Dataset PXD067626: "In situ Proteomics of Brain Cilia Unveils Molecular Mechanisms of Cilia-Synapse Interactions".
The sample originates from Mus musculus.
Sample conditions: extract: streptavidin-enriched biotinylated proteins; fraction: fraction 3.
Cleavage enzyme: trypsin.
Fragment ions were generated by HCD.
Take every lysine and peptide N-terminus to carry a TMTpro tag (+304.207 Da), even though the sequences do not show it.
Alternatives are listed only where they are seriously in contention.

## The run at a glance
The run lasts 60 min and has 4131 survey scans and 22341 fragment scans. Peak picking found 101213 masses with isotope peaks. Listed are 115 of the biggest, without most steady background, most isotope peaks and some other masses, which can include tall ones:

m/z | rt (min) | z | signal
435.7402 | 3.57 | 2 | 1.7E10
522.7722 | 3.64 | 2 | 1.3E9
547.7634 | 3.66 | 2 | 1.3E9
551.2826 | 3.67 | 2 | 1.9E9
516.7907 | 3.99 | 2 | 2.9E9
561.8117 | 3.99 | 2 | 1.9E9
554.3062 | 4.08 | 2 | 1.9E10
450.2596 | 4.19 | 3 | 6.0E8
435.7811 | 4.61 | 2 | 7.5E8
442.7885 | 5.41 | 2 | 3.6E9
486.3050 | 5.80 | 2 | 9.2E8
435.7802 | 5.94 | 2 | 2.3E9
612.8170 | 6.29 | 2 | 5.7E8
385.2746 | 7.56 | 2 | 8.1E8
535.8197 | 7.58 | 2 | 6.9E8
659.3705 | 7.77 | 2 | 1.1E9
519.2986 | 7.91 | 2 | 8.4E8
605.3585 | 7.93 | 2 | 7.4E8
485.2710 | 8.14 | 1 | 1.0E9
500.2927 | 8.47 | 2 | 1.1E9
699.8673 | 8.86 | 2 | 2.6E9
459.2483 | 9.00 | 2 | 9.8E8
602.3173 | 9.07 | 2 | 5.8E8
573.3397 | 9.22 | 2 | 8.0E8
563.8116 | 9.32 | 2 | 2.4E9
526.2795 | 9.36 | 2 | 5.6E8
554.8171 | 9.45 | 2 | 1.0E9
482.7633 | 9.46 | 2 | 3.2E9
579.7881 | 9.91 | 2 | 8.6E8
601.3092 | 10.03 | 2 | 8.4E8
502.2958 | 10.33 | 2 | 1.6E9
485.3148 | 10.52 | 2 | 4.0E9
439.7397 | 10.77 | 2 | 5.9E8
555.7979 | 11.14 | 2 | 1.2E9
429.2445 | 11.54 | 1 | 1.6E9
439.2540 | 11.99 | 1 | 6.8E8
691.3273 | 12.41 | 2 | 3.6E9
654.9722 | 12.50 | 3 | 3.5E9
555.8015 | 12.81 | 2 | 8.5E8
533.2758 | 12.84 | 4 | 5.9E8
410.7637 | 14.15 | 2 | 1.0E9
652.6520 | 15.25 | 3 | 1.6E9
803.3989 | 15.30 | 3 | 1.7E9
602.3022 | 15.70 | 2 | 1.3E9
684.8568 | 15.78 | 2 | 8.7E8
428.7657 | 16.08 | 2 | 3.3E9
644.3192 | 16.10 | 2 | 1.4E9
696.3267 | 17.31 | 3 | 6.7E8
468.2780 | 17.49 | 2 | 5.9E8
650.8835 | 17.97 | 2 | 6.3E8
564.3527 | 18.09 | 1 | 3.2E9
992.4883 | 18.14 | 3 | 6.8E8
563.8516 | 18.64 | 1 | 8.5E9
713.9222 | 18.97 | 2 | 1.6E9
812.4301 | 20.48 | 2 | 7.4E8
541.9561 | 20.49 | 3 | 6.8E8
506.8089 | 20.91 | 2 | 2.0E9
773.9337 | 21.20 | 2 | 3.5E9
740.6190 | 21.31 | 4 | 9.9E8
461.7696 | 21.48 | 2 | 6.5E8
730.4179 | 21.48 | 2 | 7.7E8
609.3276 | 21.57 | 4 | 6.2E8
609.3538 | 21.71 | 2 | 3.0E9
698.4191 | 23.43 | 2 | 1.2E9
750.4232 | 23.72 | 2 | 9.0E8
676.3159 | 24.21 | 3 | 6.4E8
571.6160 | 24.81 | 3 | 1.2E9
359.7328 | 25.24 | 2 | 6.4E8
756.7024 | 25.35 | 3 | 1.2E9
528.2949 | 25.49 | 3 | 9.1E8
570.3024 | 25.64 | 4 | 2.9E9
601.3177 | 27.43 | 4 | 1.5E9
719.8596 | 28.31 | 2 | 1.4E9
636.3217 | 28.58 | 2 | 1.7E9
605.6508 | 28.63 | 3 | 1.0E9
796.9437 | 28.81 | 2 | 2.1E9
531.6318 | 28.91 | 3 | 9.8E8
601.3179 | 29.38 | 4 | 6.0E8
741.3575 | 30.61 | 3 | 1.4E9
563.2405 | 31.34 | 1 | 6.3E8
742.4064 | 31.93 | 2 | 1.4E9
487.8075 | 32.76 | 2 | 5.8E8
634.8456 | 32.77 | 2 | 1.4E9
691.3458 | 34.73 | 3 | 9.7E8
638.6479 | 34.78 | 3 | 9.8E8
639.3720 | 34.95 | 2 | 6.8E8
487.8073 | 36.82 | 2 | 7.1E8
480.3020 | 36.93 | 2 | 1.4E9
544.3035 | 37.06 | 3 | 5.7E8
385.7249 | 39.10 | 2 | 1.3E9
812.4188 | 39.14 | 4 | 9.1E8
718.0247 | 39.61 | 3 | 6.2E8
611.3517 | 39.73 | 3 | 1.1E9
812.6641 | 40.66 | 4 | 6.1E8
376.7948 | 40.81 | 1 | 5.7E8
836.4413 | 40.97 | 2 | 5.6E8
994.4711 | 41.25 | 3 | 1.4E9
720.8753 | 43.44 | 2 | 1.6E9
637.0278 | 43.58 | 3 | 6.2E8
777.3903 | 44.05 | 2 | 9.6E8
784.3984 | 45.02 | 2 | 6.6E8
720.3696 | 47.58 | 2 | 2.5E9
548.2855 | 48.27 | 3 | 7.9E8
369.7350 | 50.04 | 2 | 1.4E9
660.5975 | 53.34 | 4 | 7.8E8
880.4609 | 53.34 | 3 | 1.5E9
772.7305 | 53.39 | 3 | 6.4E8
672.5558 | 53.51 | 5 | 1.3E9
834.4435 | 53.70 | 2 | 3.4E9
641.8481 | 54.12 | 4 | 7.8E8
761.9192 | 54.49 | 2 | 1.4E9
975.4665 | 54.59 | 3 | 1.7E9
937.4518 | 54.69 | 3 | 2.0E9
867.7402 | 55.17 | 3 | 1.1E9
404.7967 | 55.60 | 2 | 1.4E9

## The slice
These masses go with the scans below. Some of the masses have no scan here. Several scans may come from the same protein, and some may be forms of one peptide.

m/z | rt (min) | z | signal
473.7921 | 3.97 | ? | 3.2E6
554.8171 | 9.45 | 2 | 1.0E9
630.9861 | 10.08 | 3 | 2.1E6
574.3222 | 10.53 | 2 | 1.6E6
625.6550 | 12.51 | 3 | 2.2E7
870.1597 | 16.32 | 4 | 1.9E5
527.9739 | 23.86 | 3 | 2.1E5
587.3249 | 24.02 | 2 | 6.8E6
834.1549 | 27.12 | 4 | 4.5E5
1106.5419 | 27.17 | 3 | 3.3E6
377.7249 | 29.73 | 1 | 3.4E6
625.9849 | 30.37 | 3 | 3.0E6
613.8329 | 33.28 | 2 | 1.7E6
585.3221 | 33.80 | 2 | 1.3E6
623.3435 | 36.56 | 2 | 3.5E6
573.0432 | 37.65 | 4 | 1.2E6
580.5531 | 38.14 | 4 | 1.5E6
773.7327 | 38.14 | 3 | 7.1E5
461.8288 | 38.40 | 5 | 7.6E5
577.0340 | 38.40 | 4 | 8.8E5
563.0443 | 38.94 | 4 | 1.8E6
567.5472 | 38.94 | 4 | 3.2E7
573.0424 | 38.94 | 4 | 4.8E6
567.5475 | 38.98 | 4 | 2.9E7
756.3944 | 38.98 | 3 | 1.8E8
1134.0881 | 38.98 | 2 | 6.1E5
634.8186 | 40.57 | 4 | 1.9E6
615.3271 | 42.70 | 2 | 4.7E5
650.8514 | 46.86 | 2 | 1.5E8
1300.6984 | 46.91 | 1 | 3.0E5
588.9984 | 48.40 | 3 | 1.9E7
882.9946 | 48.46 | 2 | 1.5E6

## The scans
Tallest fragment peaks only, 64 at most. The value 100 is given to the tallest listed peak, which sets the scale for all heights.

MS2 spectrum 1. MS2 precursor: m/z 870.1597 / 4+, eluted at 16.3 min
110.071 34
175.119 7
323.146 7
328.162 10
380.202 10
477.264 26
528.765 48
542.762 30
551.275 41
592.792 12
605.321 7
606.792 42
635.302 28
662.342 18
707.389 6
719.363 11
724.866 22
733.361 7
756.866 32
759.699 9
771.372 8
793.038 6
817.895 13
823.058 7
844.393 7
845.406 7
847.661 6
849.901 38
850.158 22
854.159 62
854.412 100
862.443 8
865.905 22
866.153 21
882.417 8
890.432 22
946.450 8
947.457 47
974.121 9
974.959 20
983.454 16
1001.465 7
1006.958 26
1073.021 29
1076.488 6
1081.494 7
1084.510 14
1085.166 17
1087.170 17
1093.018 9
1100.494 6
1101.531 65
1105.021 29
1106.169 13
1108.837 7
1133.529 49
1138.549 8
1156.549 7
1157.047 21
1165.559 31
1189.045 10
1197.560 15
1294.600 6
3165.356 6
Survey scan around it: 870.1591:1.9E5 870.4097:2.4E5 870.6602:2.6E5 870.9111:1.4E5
ID: unknown

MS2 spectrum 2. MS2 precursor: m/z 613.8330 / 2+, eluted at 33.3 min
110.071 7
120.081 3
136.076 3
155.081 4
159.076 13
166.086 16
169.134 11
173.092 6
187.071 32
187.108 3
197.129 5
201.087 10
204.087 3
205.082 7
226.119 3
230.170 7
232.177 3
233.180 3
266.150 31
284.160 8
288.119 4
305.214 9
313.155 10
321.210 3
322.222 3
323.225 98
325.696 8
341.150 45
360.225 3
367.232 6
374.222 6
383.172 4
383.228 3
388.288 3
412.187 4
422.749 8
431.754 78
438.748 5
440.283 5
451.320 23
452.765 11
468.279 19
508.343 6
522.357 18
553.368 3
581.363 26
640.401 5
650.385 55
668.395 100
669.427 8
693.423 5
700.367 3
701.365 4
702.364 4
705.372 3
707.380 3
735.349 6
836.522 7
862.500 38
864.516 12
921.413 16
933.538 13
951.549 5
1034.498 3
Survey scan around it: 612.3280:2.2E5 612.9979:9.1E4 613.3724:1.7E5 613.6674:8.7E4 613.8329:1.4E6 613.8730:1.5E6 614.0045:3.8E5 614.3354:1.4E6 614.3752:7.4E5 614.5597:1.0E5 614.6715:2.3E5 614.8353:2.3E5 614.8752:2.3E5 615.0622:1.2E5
ID: YLSPVSAEG [99%]
Marked peaks: y2 = 205.08, b1 = 468.28, b2 = 581.36, b3 = 668.40, b5 = 864.52, b6 = 951.55, y2-H2O = 187.07, b3-H2O = 650.39, b6-H2O = 933.54, a1 = 440.28, a2 = 553.37, a3 = 640.40, a5 = 836.52, int SPV-H2O = 266.15, int SPV = 284.16, int SAE = 288.12, immonium Y = 136.08, cleaved tag = 305.21

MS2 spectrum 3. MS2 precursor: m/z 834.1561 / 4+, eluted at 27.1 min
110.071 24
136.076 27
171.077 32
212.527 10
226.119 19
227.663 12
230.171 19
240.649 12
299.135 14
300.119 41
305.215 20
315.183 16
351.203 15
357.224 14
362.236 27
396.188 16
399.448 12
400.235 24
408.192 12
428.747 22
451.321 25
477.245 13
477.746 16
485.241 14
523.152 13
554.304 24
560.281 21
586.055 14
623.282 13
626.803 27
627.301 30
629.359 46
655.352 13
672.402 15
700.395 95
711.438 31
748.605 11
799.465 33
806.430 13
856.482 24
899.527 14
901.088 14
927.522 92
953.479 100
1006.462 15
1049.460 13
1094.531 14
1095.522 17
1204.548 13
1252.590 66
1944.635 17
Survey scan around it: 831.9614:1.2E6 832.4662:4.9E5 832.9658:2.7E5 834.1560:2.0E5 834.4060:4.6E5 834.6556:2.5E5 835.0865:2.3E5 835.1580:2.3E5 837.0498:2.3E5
ID: GPP(+15.99)GAVGAP(+15.99)GPQGFQGP(+15.99)AGEP(+15.99)GEP(+15.99)GQTGPAGPR [20%]; GPP(+15.99)GAVGAP(+15.99)GP(+15.99)QGFQGPAGEP(+15.99)GEP(+15.99)GQTGPAGPR [15%]; other [65%]
These differ only in where the modification sits.
Marked peaks (best match): y6 = 554.30, y7 = 655.35, y10 = 953.48, y10++ = 477.25, y13 = 1252.59, y13++ = 626.80, y21++ = 1006.46, b1 = 362.24, b4 = 629.36, b5 = 700.40, b6 = 799.47, b7 = 856.48, b8 = 927.52, a5 = 672.40, a8 = 899.53, int P(+15.99)G = 171.08, int PQ = 226.12, int QGP(+15.99) = 299.14, int GEP(+15.99) = 300.12, int P(+15.99)GPQ = 396.19, cleaved tag = 305.22, y13++ isotope = 627.30

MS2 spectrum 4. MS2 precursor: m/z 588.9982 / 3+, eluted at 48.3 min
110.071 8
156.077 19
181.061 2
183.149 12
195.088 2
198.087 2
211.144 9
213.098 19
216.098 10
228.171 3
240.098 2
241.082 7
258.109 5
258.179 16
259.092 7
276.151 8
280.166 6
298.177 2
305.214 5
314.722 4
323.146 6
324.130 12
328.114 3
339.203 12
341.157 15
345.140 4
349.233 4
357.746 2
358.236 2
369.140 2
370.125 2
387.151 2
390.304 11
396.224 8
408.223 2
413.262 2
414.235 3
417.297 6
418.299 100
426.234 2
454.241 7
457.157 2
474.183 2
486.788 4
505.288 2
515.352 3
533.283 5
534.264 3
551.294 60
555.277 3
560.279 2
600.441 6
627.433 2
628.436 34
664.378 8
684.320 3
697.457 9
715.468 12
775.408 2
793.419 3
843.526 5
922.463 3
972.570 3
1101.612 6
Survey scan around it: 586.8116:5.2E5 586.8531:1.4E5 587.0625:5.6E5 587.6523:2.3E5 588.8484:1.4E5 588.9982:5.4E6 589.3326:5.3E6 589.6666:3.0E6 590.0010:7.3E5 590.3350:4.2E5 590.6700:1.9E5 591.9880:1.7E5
ID: IPLSQEEIPLQGH [99%]
Marked peaks: y1 = 156.08, y2 = 213.10, y3 = 341.16, y4 = 454.24, y5 = 551.29, y5++ = 276.15, y6 = 664.38, y7 = 793.42, y8 = 922.46, b1 = 418.30, b2 = 515.35, b3 = 628.44, b4 = 715.47, b5 = 843.53, b6 = 972.57, b7 = 1101.61, y2-H2O = 195.09, y3-H2O = 323.15, y3-NH3 = 324.13, y5-NH3 = 534.26, y7-H2O = 775.41, y10-H2O++ = 560.28, b4-H2O = 697.46, a1 = 390.30, a3 = 600.44, int PL-CO = 183.15, int SQ-H2O = 198.09, int PL = 211.14, int SQ = 216.10, int QE-H2O = 240.10, int EE-H2O = 241.08, int QE = 258.11, int EE = 259.09, int PLS-H2O = 280.17, int PLS = 298.18, int PLQ = 339.20, int SQE = 345.14, int QEE-H2O = 369.14, int QEE = 387.15, int PLQG = 396.22, int PLSQ = 426.23, int SQEE = 474.18, int PLSQE = 555.28, int PLSQEE = 684.32, immonium H = 110.07, cleaved tag = 305.21

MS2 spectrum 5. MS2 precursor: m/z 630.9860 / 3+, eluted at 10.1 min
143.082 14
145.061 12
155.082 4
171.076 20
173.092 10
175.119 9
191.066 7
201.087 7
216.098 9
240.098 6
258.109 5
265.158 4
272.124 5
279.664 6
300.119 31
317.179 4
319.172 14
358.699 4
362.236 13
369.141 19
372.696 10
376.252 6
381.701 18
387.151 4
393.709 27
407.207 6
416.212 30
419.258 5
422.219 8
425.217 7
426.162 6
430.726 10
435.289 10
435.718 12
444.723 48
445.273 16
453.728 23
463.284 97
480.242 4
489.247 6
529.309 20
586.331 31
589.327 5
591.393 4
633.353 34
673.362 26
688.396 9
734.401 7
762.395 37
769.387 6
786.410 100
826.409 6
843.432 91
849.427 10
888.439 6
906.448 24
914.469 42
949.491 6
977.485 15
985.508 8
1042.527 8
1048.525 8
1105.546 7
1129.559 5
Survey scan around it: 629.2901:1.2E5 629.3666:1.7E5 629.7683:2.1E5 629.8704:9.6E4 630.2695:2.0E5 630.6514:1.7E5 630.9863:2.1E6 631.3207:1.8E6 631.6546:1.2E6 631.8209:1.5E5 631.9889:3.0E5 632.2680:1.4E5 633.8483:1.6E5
ID: GTP(+15.99)GESGAAGP(+15.99)SGPIGSR [75%]; other [25%]
Marked peaks: y1 = 175.12, y3 = 319.17, y5 = 529.31, y5++ = 265.16, y6 = 586.33, y7 = 673.36, y8 = 786.41, y8++ = 393.71, y9 = 843.43, y9++ = 422.22, y10 = 914.47, y11 = 985.51, y12 = 1042.53, y13 = 1129.56, b1 = 362.24, b2 = 463.28, b4 = 633.35, b5 = 762.40, b6 = 849.43, b7 = 906.45, b8 = 977.49, b9 = 1048.53, b10 = 1105.55, y8-NH3 = 769.39, y9-NH3 = 826.41, b2-H2O = 445.27, b7-H2O = 888.44, a2 = 435.29, a5 = 734.40, a8 = 949.49, int AA = 143.08, int SG = 145.06, int GP = 155.08, int P(+15.99)G = 171.08, int P(+15.99)S-CO = 173.09, int P(+15.99)S = 201.09, int SGA = 216.10, int GP(+15.99)S-H2O = 240.10, int GP(+15.99)S = 258.11, int TP(+15.99)G = 272.12, int P(+15.99)GE = 300.12, int P(+15.99)GES = 387.15

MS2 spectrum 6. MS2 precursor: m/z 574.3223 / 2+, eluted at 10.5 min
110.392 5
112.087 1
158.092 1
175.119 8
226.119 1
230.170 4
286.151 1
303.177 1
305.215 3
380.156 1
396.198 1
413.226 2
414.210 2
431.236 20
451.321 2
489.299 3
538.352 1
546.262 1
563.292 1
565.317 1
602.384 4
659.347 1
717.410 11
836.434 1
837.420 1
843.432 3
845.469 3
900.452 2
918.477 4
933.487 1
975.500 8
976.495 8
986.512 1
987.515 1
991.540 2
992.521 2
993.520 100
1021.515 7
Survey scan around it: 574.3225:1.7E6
ID: PSLDQQR [99%]
Marked peaks: y1 = 175.12, y2 = 303.18, y3 = 431.24, y4 = 546.26, y5 = 659.35, b2 = 489.30, b3 = 602.38, b4 = 717.41, b5 = 845.47, y1-NH3 = 158.09, y2-NH3 = 286.15, y3-H2O = 413.23, y3-NH3 = 414.21, prec-H2O++ = 565.32, immonium R-NH3 = 112.09, cleaved tag = 305.22

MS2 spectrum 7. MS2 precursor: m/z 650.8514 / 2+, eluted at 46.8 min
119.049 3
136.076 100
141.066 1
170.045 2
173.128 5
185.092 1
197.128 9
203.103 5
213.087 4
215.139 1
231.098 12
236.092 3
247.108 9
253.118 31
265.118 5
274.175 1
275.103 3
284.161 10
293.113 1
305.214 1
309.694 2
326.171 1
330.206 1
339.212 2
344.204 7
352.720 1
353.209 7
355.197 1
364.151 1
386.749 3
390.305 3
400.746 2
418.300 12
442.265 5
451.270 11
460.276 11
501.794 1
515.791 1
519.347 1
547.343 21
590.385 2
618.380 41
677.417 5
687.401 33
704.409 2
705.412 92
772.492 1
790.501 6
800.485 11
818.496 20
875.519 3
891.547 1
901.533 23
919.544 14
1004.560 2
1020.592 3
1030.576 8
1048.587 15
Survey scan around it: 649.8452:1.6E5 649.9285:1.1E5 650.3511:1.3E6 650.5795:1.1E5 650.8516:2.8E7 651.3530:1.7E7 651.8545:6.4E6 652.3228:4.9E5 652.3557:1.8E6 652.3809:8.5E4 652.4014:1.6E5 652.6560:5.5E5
ID: LEASITEYA [99%]
Marked peaks: y2 = 253.12, b1 = 418.30, b2 = 547.34, b3 = 618.38, b4 = 705.41, b5 = 818.50, b6 = 919.54, b7 = 1048.59, y3-H2O = 364.15, b4-H2O = 687.40, b5-H2O = 800.49, b6-H2O = 901.53, b7-H2O = 1030.58, a1 = 390.31, a2 = 519.35, a3 = 590.39, a4 = 677.42, a5 = 790.50, a6 = 891.55, a7 = 1020.59, int IT-H2O = 197.13, int TE-CO = 203.10, int TE-H2O = 213.09, int IT = 215.14, int TE = 231.10, int EY-CO = 265.12, int EY-H2O = 275.10, int EY = 293.11, immonium Y = 136.08, cleaved tag = 305.21

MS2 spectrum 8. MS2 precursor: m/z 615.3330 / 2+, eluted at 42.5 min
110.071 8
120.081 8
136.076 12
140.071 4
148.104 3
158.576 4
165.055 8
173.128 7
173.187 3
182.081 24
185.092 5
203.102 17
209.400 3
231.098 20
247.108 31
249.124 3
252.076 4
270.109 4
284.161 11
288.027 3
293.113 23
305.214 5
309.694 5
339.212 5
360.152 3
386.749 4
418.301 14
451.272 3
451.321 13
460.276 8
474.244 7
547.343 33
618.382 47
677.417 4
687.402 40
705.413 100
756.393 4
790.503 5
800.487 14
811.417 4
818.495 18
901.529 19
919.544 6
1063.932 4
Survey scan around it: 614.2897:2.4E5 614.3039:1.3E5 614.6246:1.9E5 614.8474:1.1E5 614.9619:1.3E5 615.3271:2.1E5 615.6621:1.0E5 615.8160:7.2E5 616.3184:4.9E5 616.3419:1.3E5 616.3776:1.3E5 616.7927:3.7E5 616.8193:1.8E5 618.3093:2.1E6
Relative to scan 7, the neutral mass is about 71.04 Da lighter. Shared peaks include that scan's b1, b2, b3, b4, b5 and b6. Shifted by that mass: that scan's y2 to 182.08 (y1 here).
ID: LEASITEY [99%]
Marked peaks: y1 = 182.08, b1 = 418.30, b2 = 547.34, b3 = 618.38, b4 = 705.41, b5 = 818.50, b6 = 919.54, y2-H2O = 293.11, b4-H2O = 687.40, b5-H2O = 800.49, b6-H2O = 901.53, a4 = 677.42, a5 = 790.50, int TE-CO = 203.10, int TE = 231.10, immonium Y = 136.08, cleaved tag = 305.21

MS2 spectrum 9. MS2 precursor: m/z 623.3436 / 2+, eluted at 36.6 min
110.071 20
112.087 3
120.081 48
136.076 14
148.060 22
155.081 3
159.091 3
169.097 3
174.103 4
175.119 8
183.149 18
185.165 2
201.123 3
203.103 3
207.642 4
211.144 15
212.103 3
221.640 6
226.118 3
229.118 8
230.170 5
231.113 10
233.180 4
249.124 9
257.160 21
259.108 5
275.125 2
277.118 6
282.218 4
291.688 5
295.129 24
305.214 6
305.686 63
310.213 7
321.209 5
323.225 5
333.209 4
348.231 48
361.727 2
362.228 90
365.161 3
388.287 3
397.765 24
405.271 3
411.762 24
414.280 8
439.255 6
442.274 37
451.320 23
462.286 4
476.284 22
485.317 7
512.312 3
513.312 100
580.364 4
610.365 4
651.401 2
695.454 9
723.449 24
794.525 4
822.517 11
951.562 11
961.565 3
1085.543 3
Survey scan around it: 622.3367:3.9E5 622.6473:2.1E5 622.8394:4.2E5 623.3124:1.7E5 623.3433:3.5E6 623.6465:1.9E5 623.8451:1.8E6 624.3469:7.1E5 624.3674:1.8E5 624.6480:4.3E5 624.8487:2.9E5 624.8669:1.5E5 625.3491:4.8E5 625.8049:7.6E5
ID: HAPLVEFE [99%]
Marked peaks: y1 = 148.06, y2 = 295.13, b1 = 442.27, b2 = 513.31, b3 = 610.37, b4 = 723.45, b4++ = 362.23, b5 = 822.52, b5++ = 411.76, b6 = 951.56, b6++ = 476.28, y2-H2O = 277.12, a1 = 414.28, a2 = 485.32, a4 = 695.45, a5 = 794.53, int AP = 169.10, int PL-CO = 183.15, int VE-CO = 201.12, int PL = 211.14, int VE = 229.12, int PLV = 310.21, int PLVE = 439.26, immonium H = 110.07, immonium F = 120.08, cleaved tag = 305.21

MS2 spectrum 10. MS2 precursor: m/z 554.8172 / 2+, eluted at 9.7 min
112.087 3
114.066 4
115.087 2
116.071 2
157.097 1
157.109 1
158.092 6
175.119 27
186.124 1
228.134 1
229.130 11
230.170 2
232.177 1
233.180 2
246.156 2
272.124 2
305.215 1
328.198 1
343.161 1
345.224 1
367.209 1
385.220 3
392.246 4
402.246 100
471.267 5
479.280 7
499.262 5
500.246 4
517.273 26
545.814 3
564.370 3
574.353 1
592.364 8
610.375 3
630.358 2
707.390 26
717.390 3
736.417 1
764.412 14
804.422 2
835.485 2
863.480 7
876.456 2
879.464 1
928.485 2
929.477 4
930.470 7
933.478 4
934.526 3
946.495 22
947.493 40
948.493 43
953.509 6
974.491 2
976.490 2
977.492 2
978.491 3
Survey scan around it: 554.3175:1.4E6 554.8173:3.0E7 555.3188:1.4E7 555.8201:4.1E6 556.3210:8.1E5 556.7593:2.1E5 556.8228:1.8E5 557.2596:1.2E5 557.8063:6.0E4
ID: SSIN(+0.98)GVAR [99%]
Marked peaks: y1 = 175.12, y2 = 246.16, y3 = 345.22, y4 = 402.25, y5 = 517.27, y6 = 630.36, y7 = 717.39, b1 = 392.25, b2 = 479.28, b3 = 592.36, b4 = 707.39, b5 = 764.41, b6 = 863.48, b7 = 934.53, y1-H2O = 157.11, y1-NH3 = 158.09, y2-NH3 = 229.13, y3-NH3 = 328.20, y4-NH3 = 385.22, y5-NH3 = 500.25, b3-H2O = 574.35, a3 = 564.37, a5 = 736.42, a6 = 835.49, prec-H2O++ = 545.81, int GV = 157.10, int GVA = 228.13, int N(+0.98)GV = 272.12, int N(+0.98)GVA = 343.16, immonium R-NH3 = 112.09, cleaved tag = 305.22

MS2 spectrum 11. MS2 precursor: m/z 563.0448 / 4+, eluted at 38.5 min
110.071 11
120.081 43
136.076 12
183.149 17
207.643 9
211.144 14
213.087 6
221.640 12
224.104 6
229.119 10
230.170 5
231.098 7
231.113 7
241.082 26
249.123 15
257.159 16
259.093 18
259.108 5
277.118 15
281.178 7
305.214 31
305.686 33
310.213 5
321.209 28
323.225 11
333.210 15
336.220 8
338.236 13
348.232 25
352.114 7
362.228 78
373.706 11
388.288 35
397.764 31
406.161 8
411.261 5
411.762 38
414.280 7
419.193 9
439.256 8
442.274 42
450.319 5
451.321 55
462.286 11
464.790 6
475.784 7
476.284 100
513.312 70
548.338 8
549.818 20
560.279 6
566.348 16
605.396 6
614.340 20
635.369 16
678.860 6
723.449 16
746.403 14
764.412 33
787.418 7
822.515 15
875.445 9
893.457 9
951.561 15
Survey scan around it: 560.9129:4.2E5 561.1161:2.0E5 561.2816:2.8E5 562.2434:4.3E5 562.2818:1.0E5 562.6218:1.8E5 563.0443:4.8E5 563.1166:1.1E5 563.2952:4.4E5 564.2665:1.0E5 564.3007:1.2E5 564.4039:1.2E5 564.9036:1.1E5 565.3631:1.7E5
Compared with scan 9, the neutral mass is about 1003.48 Da heavier. Recurring here: scan 9's b1, b2, b4, b4++, b5, b5++, b6 and b6++.
ID: HAPLVEFEEEES(-18.01)DK [70%]; HAPLVEFEEEESD(-18.01)K [15%]; other [15%]
These differ only in where the modification sits.
Marked peaks (best match): y1 = 451.32, y2 = 566.35, y3 = 635.37, y4 = 764.41, y5 = 893.46, b1 = 442.27, b1++ = 221.64, b2 = 513.31, b2++ = 257.16, b3++ = 305.69, b4 = 723.45, b4++ = 362.23, b5 = 822.52, b5++ = 411.76, b6 = 951.56, b6++ = 476.28, b7++ = 549.82, b8++ = 614.34, b9++ = 678.86, y2-H2O = 548.34, y4-H2O = 746.40, y4-H2O++ = 373.71, y5-H2O = 875.45, a1 = 414.28, int PL-CO = 183.15, int PL = 211.14, int VE = 229.12, int EE-CO = 231.10, int EE-H2O = 241.08, int EF-CO = 249.12, int EE = 259.09, int EF-H2O = 259.11, int EF = 277.12, int PLV = 310.21, int EFE = 406.16, int PLVE = 439.26, immonium H = 110.07, immonium F = 120.08, cleaved tag = 305.21

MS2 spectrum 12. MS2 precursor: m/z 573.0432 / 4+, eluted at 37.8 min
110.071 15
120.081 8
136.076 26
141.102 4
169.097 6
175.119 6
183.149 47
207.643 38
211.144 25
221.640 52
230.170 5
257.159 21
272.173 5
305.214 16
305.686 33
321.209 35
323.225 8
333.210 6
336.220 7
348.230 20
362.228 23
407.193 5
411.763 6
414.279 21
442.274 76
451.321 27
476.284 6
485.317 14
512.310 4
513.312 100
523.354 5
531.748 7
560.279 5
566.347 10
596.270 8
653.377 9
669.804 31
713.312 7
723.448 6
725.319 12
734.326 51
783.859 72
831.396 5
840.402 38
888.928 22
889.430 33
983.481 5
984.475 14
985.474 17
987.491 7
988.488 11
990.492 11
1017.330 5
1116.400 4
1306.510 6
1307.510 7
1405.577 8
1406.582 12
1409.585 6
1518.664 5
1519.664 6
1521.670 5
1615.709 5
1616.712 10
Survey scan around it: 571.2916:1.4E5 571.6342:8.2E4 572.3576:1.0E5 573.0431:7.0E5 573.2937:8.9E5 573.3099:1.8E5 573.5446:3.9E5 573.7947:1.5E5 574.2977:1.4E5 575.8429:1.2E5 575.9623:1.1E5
Relative to scan 9, the neutral mass is about 1043.47 Da heavier. The peaks in common include scan 9's b1, b2, b4, b4++, b5++ and b6++.
ID: HAPLVEFEEEESDK plus a sodium ion in place of a proton (+21.982 Da), site not determined [90%]
Marked peaks: y1 = 451.32, y2 = 566.35, y3 = 653.38, y6++ = 531.75, y7++ = 596.27, y8++ = 669.80, y9++ = 734.33, y10++ = 783.86, y11++ = 840.40, y12++ = 888.93, b1 = 442.27, b1++ = 221.64, b2 = 513.31, b2++ = 257.16, b3++ = 305.69, b4 = 723.45, b4++ = 362.23, b5++ = 411.76, b6++ = 476.28, y9-H2O++ = 725.32, y11-H2O++ = 831.40, a1 = 414.28, a2 = 485.32, int AP-CO = 141.10, int AP = 169.10, int PL-CO = 183.15, int PL = 211.14, immonium H = 110.07, immonium F = 120.08, cleaved tag = 305.21, y12++ isotope = 889.43

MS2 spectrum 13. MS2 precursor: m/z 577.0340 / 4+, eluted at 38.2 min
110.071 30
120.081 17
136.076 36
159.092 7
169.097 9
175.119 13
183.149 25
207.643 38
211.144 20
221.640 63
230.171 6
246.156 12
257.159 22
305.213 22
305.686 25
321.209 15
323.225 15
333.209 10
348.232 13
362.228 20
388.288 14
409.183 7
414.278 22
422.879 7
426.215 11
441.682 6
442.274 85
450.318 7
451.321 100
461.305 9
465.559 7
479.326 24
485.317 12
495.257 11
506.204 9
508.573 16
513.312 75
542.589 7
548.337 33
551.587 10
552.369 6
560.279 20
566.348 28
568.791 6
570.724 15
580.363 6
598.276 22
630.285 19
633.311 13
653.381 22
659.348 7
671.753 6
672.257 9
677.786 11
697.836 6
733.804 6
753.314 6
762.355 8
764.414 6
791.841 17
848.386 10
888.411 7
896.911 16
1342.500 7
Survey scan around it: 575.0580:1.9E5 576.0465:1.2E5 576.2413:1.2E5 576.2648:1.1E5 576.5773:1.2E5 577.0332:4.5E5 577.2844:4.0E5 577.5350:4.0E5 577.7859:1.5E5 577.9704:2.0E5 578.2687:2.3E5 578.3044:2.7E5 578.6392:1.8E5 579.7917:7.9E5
Against scan 12, the neutral mass is about 15.96 Da heavier. Recurring here: scan 12's b1++, b2, b2++, b3++, b4++, y1, y2 and y3. Moved by the same mass, divided by the ion's charge: scan 12's y10++ to 791.84, y11++ to 848.39, y12++ to 896.91.
ID: HAPLVEFEEEESDK with a calcium ion in place of two protons (+37.947 Da); the site is not settled [90%]
Marked peaks: y1 = 451.32, y2 = 566.35, y3 = 653.38, y10++ = 791.84, y11++ = 848.39, y12++ = 896.91, b1 = 442.27, b1++ = 221.64, b2 = 513.31, b2++ = 257.16, b3++ = 305.69, b4++ = 362.23, b6++ = 495.26, b7++ = 568.79, b8++ = 633.31, b9++ = 697.84, b10++ = 762.36, y2-H2O = 548.34, y4-H2O = 764.41, a1 = 414.28, a2 = 485.32, int AP = 169.10, int PL-CO = 183.15, int PL = 211.14, int PLVE(+37.95)FE = 753.31, immonium H = 110.07, immonium F = 120.08, cleaved tag = 305.21

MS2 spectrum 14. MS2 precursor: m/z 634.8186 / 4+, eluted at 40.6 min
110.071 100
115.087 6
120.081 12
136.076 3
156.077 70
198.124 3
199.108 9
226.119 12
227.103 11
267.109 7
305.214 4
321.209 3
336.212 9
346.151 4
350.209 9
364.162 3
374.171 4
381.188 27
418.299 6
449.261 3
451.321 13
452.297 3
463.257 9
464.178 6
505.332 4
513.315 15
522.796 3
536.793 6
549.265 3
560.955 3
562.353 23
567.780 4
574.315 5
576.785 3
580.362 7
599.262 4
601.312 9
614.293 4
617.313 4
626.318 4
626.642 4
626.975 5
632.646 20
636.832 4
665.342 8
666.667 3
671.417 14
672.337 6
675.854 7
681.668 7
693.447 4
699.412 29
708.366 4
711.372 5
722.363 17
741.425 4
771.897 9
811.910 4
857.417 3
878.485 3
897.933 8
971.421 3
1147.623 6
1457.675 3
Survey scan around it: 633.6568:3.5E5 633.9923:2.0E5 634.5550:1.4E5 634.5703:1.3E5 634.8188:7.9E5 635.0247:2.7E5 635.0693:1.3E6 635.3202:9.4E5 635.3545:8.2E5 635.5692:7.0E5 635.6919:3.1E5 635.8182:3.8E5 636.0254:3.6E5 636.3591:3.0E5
ID: LSGHPEFEAGNVHTDFIPQH [99%]
Marked peaks: y1 = 156.08, y3 = 381.19, y7 = 857.42, b1 = 418.30, b2 = 505.33, b3 = 562.35, b4 = 699.41, b4++ = 350.21, b6++ = 463.26, b7++ = 536.79, b8++ = 601.31, b9++ = 636.83, b10++ = 665.34, b11++ = 722.36, b12++ = 771.90, b15+++ = 632.65, b16+++ = 681.67, y2-NH3 = 267.11, y3-NH3 = 364.16, a4 = 671.42, int PQ-CO = 198.12, int PE-CO = 199.11, int PQ = 226.12, int PE = 227.10, int PEF = 374.17, immonium H = 110.07, immonium F = 120.08, cleaved tag = 305.21

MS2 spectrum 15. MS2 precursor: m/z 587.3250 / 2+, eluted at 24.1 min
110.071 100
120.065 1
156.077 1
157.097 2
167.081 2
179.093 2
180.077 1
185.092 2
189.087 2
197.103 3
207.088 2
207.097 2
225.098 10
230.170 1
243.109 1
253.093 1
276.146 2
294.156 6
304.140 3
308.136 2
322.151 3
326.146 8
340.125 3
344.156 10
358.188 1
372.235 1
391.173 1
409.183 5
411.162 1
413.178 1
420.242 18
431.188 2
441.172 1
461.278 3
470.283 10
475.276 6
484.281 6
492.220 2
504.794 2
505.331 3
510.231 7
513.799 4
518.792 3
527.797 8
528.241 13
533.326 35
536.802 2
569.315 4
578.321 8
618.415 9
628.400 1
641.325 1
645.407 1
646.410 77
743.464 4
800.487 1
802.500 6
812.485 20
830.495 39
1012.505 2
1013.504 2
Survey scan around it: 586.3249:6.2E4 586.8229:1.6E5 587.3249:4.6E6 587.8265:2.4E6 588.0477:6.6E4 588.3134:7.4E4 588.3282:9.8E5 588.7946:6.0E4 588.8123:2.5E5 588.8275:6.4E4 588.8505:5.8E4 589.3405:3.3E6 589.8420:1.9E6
ID: DLLPSHST [99%]
Marked peaks: y1 = 120.07, y2 = 207.10, y3 = 344.16, y4 = 431.19, y5 = 528.24, y6 = 641.33, b1 = 420.24, b2 = 533.33, b3 = 646.41, b4 = 743.46, b5 = 830.50, b6++ = 484.28, b7++ = 527.80, y2-H2O = 189.09, y3-H2O = 326.15, y4-H2O = 413.18, y5-H2O = 510.23, b3-H2O = 628.40, b5-H2O = 812.49, b6-H2O++ = 475.28, b7-H2O++ = 518.79, a2 = 505.33, a3 = 618.42, a5 = 802.50, prec-H2O++ = 578.32, int PS-CO = 157.10, int PS-H2O = 167.08, int PS = 185.09, int SH-CO = 197.10, int SH-H2O = 207.09, int SH = 225.10, int PSH-H2O = 304.14, int PSH = 322.15, int PSHS = 409.18, immonium H = 110.07

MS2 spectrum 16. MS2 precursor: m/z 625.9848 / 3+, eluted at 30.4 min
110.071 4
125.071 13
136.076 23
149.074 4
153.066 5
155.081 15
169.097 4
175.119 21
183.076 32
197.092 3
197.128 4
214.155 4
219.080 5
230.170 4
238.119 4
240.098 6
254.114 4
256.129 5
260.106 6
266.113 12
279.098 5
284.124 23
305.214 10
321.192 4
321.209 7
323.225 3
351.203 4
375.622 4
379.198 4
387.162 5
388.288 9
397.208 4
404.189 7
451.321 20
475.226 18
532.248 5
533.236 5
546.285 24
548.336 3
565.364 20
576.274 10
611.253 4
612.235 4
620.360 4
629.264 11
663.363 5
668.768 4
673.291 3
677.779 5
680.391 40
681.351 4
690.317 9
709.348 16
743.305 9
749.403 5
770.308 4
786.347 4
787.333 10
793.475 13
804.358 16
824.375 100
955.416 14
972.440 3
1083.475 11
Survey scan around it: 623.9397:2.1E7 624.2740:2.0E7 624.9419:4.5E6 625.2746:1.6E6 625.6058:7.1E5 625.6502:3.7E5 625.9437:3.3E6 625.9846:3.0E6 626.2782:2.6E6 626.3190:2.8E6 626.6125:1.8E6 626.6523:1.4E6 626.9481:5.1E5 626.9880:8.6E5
ID: D(-18.01)GSYDMQIDNK [45%]; DGS(-18.01)YDMQIDNK [40%]; other [15%]
These differ only in where the modification sits.
Marked peaks (best match): y1 = 451.32, y2 = 565.36, y3 = 680.39, y4 = 793.48, b3 = 546.29, b4 = 709.35, b5 = 824.38, b6 = 955.42, b7 = 1083.48, y2-NH3 = 548.34, y3-NH3 = 663.36, a4 = 681.35, int MQ = 260.11, int YD = 279.10, immonium Y = 136.08, cleaved tag = 305.21

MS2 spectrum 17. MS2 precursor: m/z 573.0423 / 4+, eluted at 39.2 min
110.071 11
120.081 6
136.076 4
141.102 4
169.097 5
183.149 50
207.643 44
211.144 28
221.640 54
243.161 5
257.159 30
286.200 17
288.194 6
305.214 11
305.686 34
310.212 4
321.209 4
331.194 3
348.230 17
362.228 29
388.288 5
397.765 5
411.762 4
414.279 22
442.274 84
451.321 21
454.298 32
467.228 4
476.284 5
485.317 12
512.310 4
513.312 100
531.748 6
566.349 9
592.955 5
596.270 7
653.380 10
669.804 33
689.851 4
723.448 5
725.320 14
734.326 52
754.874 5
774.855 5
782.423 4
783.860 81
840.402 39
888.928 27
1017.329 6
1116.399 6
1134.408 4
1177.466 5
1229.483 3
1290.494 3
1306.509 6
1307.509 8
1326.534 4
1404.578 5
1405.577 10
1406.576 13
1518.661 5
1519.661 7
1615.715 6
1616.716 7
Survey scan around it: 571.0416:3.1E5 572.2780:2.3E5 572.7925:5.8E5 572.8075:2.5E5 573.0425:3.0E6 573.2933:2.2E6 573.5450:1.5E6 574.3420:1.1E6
Same precursor as scan 12. A modification may sit on another residue here, which would move the fragments between the two sites. Shared peaks include that scan's y3, y6++, y7++, y8++, y9++, y10++, y11++ and y12++.
ID: HAPLVEFEEEESDK with a sodium ion in place of a proton (+21.982 Da); the site is not settled [90%]
Marked peaks: y1 = 451.32, y2 = 566.35, y3 = 653.38, y4 = 782.42, y5++ = 467.23, y6++ = 531.75, y7++ = 596.27, y8++ = 669.80, y9++ = 734.33, y10++ = 783.86, y11++ = 840.40, y12++ = 888.93, b1 = 442.27, b1++ = 221.64, b2 = 513.31, b2++ = 257.16, b3++ = 305.69, b4 = 723.45, b4++ = 362.23, b5++ = 411.76, b6++ = 476.28, y9-H2O++ = 725.32, y10-H2O++ = 774.86, a1 = 414.28, a2 = 485.32, int AP-CO = 141.10, int AP = 169.10, int PL-CO = 183.15, int PL = 211.14, int PLV = 310.21, immonium H = 110.07, immonium F = 120.08, cleaved tag = 305.21

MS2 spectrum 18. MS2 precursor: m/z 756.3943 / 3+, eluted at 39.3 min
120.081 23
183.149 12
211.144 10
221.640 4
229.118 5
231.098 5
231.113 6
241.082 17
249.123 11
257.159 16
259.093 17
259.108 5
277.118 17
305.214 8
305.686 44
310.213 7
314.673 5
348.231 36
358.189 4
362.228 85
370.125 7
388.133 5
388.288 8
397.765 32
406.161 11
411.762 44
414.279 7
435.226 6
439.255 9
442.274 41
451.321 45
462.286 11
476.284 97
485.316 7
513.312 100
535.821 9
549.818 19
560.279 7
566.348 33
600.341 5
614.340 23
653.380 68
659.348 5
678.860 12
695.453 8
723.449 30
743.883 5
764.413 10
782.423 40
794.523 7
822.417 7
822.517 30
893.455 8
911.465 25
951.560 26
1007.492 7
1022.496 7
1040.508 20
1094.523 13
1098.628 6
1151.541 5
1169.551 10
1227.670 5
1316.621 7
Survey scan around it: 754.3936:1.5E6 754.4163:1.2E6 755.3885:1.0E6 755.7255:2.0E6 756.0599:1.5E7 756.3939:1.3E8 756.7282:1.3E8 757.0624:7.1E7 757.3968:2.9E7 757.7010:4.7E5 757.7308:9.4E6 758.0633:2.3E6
Relative to scan 17, the neutral mass is about 21.98 Da lighter. Recurring here: that scan's b4, b4++, b5++, b6++, y1, y2, y3 and y4.
ID: HAPLVEFEEEESDK [99%]
Marked peaks: y1 = 451.32, y2 = 566.35, y3 = 653.38, y4 = 782.42, y5 = 911.47, y6 = 1040.51, y7 = 1169.55, y8 = 1316.62, b1 = 442.27, b1++ = 221.64, b2 = 513.31, b2++ = 257.16, b3++ = 305.69, b4 = 723.45, b4++ = 362.23, b5 = 822.52, b5++ = 411.76, b6 = 951.56, b6++ = 476.28, b7 = 1098.63, b7++ = 549.82, b8 = 1227.67, b8++ = 614.34, b9++ = 678.86, y4-H2O = 764.41, y5-H2O = 893.46, y6-H2O = 1022.50, y7-H2O = 1151.54, a1 = 414.28, a2 = 485.32, a4 = 695.45, a5 = 794.52, int PL-CO = 183.15, int PL = 211.14, int VE = 229.12, int EE-CO = 231.10, int EE-H2O = 241.08, int EF-CO = 249.12, int EE = 259.09, int EF-H2O = 259.11, int EF = 277.12, int PLV = 310.21, int EEE-H2O = 370.13, int EEE = 388.13, int EFE = 406.16, int PLVE = 439.26, immonium F = 120.08, cleaved tag = 305.21

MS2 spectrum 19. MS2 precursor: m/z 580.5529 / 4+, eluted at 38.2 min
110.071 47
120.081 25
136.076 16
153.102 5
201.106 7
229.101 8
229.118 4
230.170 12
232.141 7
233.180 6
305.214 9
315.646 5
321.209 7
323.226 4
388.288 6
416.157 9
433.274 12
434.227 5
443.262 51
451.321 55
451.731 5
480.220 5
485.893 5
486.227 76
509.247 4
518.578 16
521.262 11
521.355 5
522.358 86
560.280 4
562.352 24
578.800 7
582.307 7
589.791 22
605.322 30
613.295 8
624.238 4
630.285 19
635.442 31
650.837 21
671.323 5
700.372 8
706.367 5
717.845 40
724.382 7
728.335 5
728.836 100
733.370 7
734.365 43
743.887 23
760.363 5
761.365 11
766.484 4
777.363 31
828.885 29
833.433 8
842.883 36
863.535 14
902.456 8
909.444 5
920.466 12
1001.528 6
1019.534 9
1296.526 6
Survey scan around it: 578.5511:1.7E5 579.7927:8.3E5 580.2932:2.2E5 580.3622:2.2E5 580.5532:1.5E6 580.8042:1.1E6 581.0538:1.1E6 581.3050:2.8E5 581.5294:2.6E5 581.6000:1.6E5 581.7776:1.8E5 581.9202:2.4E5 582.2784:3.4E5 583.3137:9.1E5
ID: QGDEVSVHYDPMIAK plus a sodium ion in place of a proton (+21.982 Da), site not determined [90%]
Marked peaks: y1 = 451.32, y2 = 522.36, y3 = 635.44, y4 = 766.48, y5 = 863.54, y7++ = 582.31, y8++ = 650.84, y8+++ = 434.23, y9++ = 700.37, y10++ = 743.89, b1 = 433.27, b3 = 605.32, b4 = 734.37, b5 = 833.43, b6 = 920.47, b7 = 1019.53, b8++ = 578.80, b10++ = 728.84, b11++ = 777.36, b12++ = 842.88, b6-H2O = 902.46, b7-H2O = 1001.53, a4 = 706.37, int PM-CO = 201.11, int PM = 229.10, int EV = 229.12, immonium H = 110.07, immonium Y = 136.08, cleaved tag = 305.21

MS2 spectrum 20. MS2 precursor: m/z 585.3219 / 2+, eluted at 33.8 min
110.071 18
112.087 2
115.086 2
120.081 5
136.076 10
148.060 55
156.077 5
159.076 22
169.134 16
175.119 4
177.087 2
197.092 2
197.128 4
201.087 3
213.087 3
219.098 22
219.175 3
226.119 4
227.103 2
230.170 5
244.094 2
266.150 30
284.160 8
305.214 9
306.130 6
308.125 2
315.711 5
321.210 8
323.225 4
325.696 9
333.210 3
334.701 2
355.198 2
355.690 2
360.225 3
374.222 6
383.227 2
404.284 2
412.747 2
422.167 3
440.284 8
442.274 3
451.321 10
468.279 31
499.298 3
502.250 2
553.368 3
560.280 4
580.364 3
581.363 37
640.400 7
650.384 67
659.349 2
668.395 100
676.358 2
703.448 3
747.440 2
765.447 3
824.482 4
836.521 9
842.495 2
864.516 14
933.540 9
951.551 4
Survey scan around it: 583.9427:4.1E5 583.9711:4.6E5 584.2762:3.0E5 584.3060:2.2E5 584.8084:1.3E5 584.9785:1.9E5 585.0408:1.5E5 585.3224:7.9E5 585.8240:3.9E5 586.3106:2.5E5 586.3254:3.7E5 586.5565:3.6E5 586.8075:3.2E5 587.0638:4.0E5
Compared with scan 2, this peptide measures about 57.02 Da lighter. Recurring here: that scan's b1, b2, b3, b5 and b6. Shifted by that mass: scan 2's y2 to 148.06 (y1 here).
ID: YLSPVSAE [99%]
Marked peaks: y1 = 148.06, y2 = 219.10, y3 = 306.13, y5 = 502.25, b1 = 468.28, b2 = 581.36, b3 = 668.40, b4 = 765.45, b5 = 864.52, b6 = 951.55, y2-H2O = 201.09, b3-H2O = 650.38, b4-H2O = 747.44, b6-H2O = 933.54, a1 = 440.28, a2 = 553.37, a3 = 640.40, a5 = 836.52, int SA = 159.08, int PV-CO = 169.13, int PV = 197.13, int SPV-H2O = 266.15, int SPV = 284.16, int PVSA = 355.20, immonium Y = 136.08, cleaved tag = 305.21

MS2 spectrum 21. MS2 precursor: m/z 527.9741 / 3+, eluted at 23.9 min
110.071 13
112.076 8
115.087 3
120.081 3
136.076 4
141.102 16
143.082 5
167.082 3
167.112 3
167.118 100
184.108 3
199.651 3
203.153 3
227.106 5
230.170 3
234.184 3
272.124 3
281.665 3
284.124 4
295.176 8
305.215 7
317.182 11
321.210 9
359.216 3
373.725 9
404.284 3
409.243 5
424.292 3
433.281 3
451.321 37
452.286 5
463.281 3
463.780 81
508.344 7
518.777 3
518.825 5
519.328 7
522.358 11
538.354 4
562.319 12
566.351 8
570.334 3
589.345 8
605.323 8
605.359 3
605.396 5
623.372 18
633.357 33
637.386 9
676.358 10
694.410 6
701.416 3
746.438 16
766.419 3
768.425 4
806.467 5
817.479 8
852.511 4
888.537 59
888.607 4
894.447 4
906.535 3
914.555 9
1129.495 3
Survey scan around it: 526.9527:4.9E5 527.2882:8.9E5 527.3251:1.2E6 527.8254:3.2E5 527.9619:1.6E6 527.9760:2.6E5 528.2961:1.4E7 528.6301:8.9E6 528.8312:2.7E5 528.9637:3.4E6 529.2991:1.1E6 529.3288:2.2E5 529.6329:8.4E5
ID: QEALAAAGDK [99%]
Marked peaks: y1 = 451.32, y2 = 566.35, y3 = 623.37, y4 = 694.41, b2 = 562.32, b3 = 633.36, b4 = 746.44, b5 = 817.48, a3 = 605.36, cleaved tag = 305.22

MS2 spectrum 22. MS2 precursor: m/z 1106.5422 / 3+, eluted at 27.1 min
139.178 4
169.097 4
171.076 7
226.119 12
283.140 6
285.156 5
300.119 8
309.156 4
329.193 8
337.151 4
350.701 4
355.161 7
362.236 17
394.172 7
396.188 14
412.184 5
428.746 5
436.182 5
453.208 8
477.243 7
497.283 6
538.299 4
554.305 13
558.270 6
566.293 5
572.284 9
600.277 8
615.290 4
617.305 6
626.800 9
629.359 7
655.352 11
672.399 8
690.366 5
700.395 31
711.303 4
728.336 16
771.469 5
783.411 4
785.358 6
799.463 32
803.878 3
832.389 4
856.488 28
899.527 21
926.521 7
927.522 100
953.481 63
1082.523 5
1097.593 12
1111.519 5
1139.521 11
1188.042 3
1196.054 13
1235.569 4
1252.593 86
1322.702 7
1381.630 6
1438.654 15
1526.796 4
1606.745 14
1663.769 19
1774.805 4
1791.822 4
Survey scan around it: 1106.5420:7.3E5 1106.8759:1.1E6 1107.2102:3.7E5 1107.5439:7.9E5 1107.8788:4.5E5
ID: GPP(+15.99)GAVGAP(+15.99)GPQGFQGPAGEP(+15.99)GEP(+15.99)GQTGPAGPR [70%]; other [30%]
Marked peaks: y3 = 329.19, y5 = 497.28, y6 = 554.31, y7 = 655.35, y8 = 783.41, y10 = 953.48, y10++ = 477.24, y11 = 1082.52, y13 = 1252.59, y13++ = 626.80, y14 = 1381.63, y15 = 1438.65, y17 = 1606.75, y17++ = 803.88, y18 = 1663.77, y18++ = 832.39, y19 = 1791.82, y25++ = 1196.05, b1 = 362.24, b4 = 629.36, b5 = 700.40, b6 = 799.46, b7 = 856.49, b8 = 927.52, b10 = 1097.59, b12 = 1322.70, b14 = 1526.80, y13-NH3 = 1235.57, y19-NH3 = 1774.81, a5 = 672.40, a6 = 771.47, a8 = 899.53, int PA = 169.10, int P(+15.99)G = 171.08, int PQ = 226.12, int GPQ = 283.14, int GAVG = 285.16, int GEP(+15.99) = 300.12, int PAGE = 355.16, int P(+15.99)GPQ = 396.19, int P(+15.99)GPQG = 453.21, int PQGFQ = 558.27, int P(+15.99)GPQGF = 600.28, int PQGFQG = 615.29

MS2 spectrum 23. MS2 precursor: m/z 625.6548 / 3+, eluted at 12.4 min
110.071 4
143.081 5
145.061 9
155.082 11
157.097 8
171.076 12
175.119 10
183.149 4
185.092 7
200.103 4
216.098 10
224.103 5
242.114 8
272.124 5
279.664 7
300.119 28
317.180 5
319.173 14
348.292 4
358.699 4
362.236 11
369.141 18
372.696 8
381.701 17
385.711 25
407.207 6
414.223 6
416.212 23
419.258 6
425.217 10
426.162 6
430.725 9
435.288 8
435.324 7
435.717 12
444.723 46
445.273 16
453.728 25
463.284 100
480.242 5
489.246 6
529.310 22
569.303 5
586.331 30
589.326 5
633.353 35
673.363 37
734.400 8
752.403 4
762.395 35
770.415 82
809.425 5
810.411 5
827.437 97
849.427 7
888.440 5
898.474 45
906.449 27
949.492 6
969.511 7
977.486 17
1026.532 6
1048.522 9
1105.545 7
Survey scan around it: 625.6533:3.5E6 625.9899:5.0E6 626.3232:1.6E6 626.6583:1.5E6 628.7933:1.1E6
ID: GTP(+15.99)GESGAAGPSGPIGSR [75%]; other [25%]
Marked peaks: y1 = 175.12, y3 = 319.17, y5 = 529.31, y6 = 586.33, y7 = 673.36, y8 = 770.42, y8++ = 385.71, y9 = 827.44, y9++ = 414.22, y10 = 898.47, y11 = 969.51, y12 = 1026.53, b1 = 362.24, b2 = 463.28, b4 = 633.35, b5 = 762.40, b6 = 849.43, b7 = 906.45, b8 = 977.49, b9 = 1048.52, b10 = 1105.55, y6-NH3 = 569.30, y8-H2O = 752.40, y9-H2O = 809.43, y9-NH3 = 810.41, b2-H2O = 445.27, b7-H2O = 888.44, a2 = 435.29, a5 = 734.40, a8 = 949.49, int AA = 143.08, int SG = 145.06, int GP = 155.08, int PS-CO = 157.10, int P(+15.99)G = 171.08, int PS = 185.09, int GAA = 200.10, int SGA = 216.10, int GPS-H2O = 224.10, int GPS = 242.11, int TP(+15.99)G = 272.12, int P(+15.99)GE = 300.12

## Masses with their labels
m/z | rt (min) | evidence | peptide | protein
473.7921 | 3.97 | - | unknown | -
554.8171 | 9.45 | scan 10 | SSIN(+0.98)GVAR | Mccc1
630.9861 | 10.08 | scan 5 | GTP(+15.99)GESGAAGP(+15.99)SGPIGSR (uncertain) | Col1a2, if the peptide is right
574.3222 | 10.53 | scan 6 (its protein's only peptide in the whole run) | PSLDQQR | Itih3 (rests on one peptide)
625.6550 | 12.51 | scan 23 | GTP(+15.99)GESGAAGPSGPIGSR (uncertain) | Col1a2, if the peptide is right
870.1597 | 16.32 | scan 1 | unknown | -
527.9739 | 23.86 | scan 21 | QEALAAAGDK | Txn
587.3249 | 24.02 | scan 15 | DLLPSHST | Mccc1
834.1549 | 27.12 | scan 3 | GPP(+15.99)GAVGAP(+15.99)GPQGFQGP(+15.99)AGEP(+15.99)GEP(+15.99)GQTGPAGPR (only a guess) | Col1a2, if the peptide is right
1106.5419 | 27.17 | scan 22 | GPP(+15.99)GAVGAP(+15.99)GPQGFQGPAGEP(+15.99)GEP(+15.99)GQTGPAGPR (uncertain) | Col1a2, if the peptide is right
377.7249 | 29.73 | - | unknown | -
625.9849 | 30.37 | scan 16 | D(-18.01)GSYDMQIDNK (site uncertain) | Mccc1
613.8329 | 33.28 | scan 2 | YLSPVSAEG | Mccc1
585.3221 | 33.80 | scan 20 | YLSPVSAE | Mccc1
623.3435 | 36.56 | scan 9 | HAPLVEFE | Mccc1
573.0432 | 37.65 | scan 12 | HAPLVEFEEEESDK with a sodium ion in place of a proton (+21.982 Da); the site is not settled | Mccc1
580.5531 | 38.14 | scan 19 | QGDEVSVHYDPMIAK plus a sodium ion in place of a proton (+21.982 Da), site not determined | Mccc1
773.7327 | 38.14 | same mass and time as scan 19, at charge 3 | QGDEVSVHYDPMIAK plus a sodium ion in place of a proton (+21.982 Da), site not determined | Mccc1
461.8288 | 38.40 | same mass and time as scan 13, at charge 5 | HAPLVEFEEEESDK and a calcium ion in place of two protons (+37.947 Da), position not fixed by the fragments | Mccc1
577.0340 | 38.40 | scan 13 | HAPLVEFEEEESDK, carrying a calcium ion in place of two protons (+37.947 Da) at an undetermined site | Mccc1
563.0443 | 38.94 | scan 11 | HAPLVEFEEEES(-18.01)DK (site uncertain) | Mccc1
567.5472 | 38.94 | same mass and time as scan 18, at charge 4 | HAPLVEFEEEESDK | Mccc1
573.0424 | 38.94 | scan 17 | HAPLVEFEEEESDK with a sodium ion in place of a proton (+21.982 Da); the site is not settled | Mccc1
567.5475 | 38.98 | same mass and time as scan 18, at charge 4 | HAPLVEFEEEESDK | Mccc1
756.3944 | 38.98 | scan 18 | HAPLVEFEEEESDK | Mccc1
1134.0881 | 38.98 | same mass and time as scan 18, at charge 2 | HAPLVEFEEEESDK | Mccc1
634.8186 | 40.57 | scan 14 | LSGHPEFEAGNVHTDFIPQH | Mccc1
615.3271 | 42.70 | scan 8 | LEASITEY | Txn
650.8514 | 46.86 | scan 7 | LEASITEYA | Txn
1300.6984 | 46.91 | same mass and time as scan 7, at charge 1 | LEASITEYA | Txn
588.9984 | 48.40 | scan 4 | IPLSQEEIPLQGH | Mccc1
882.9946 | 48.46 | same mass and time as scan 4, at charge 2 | IPLSQEEIPLQGH | Mccc1

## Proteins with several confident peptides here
- Scans 2, 4, 9, 10, 11, 12, 13, 14, 15, 16, 17, 18, 19 and 20: 10 peptides of Methylcrotonoyl-CoA carboxylase subunit alpha, mitochondrial (Mccc1, Q99MR8). These scans cover residues 364-376, 418-432, 469-488, 491-498, 567-577, 596-603, 632-640 and 704-717 of its 717 residues.
- Scans 7, 8 and 21: 3 peptides of Thioredoxin (Txn, P10639). These scans cover residues 12-21 and 97-105 of its 105 residues.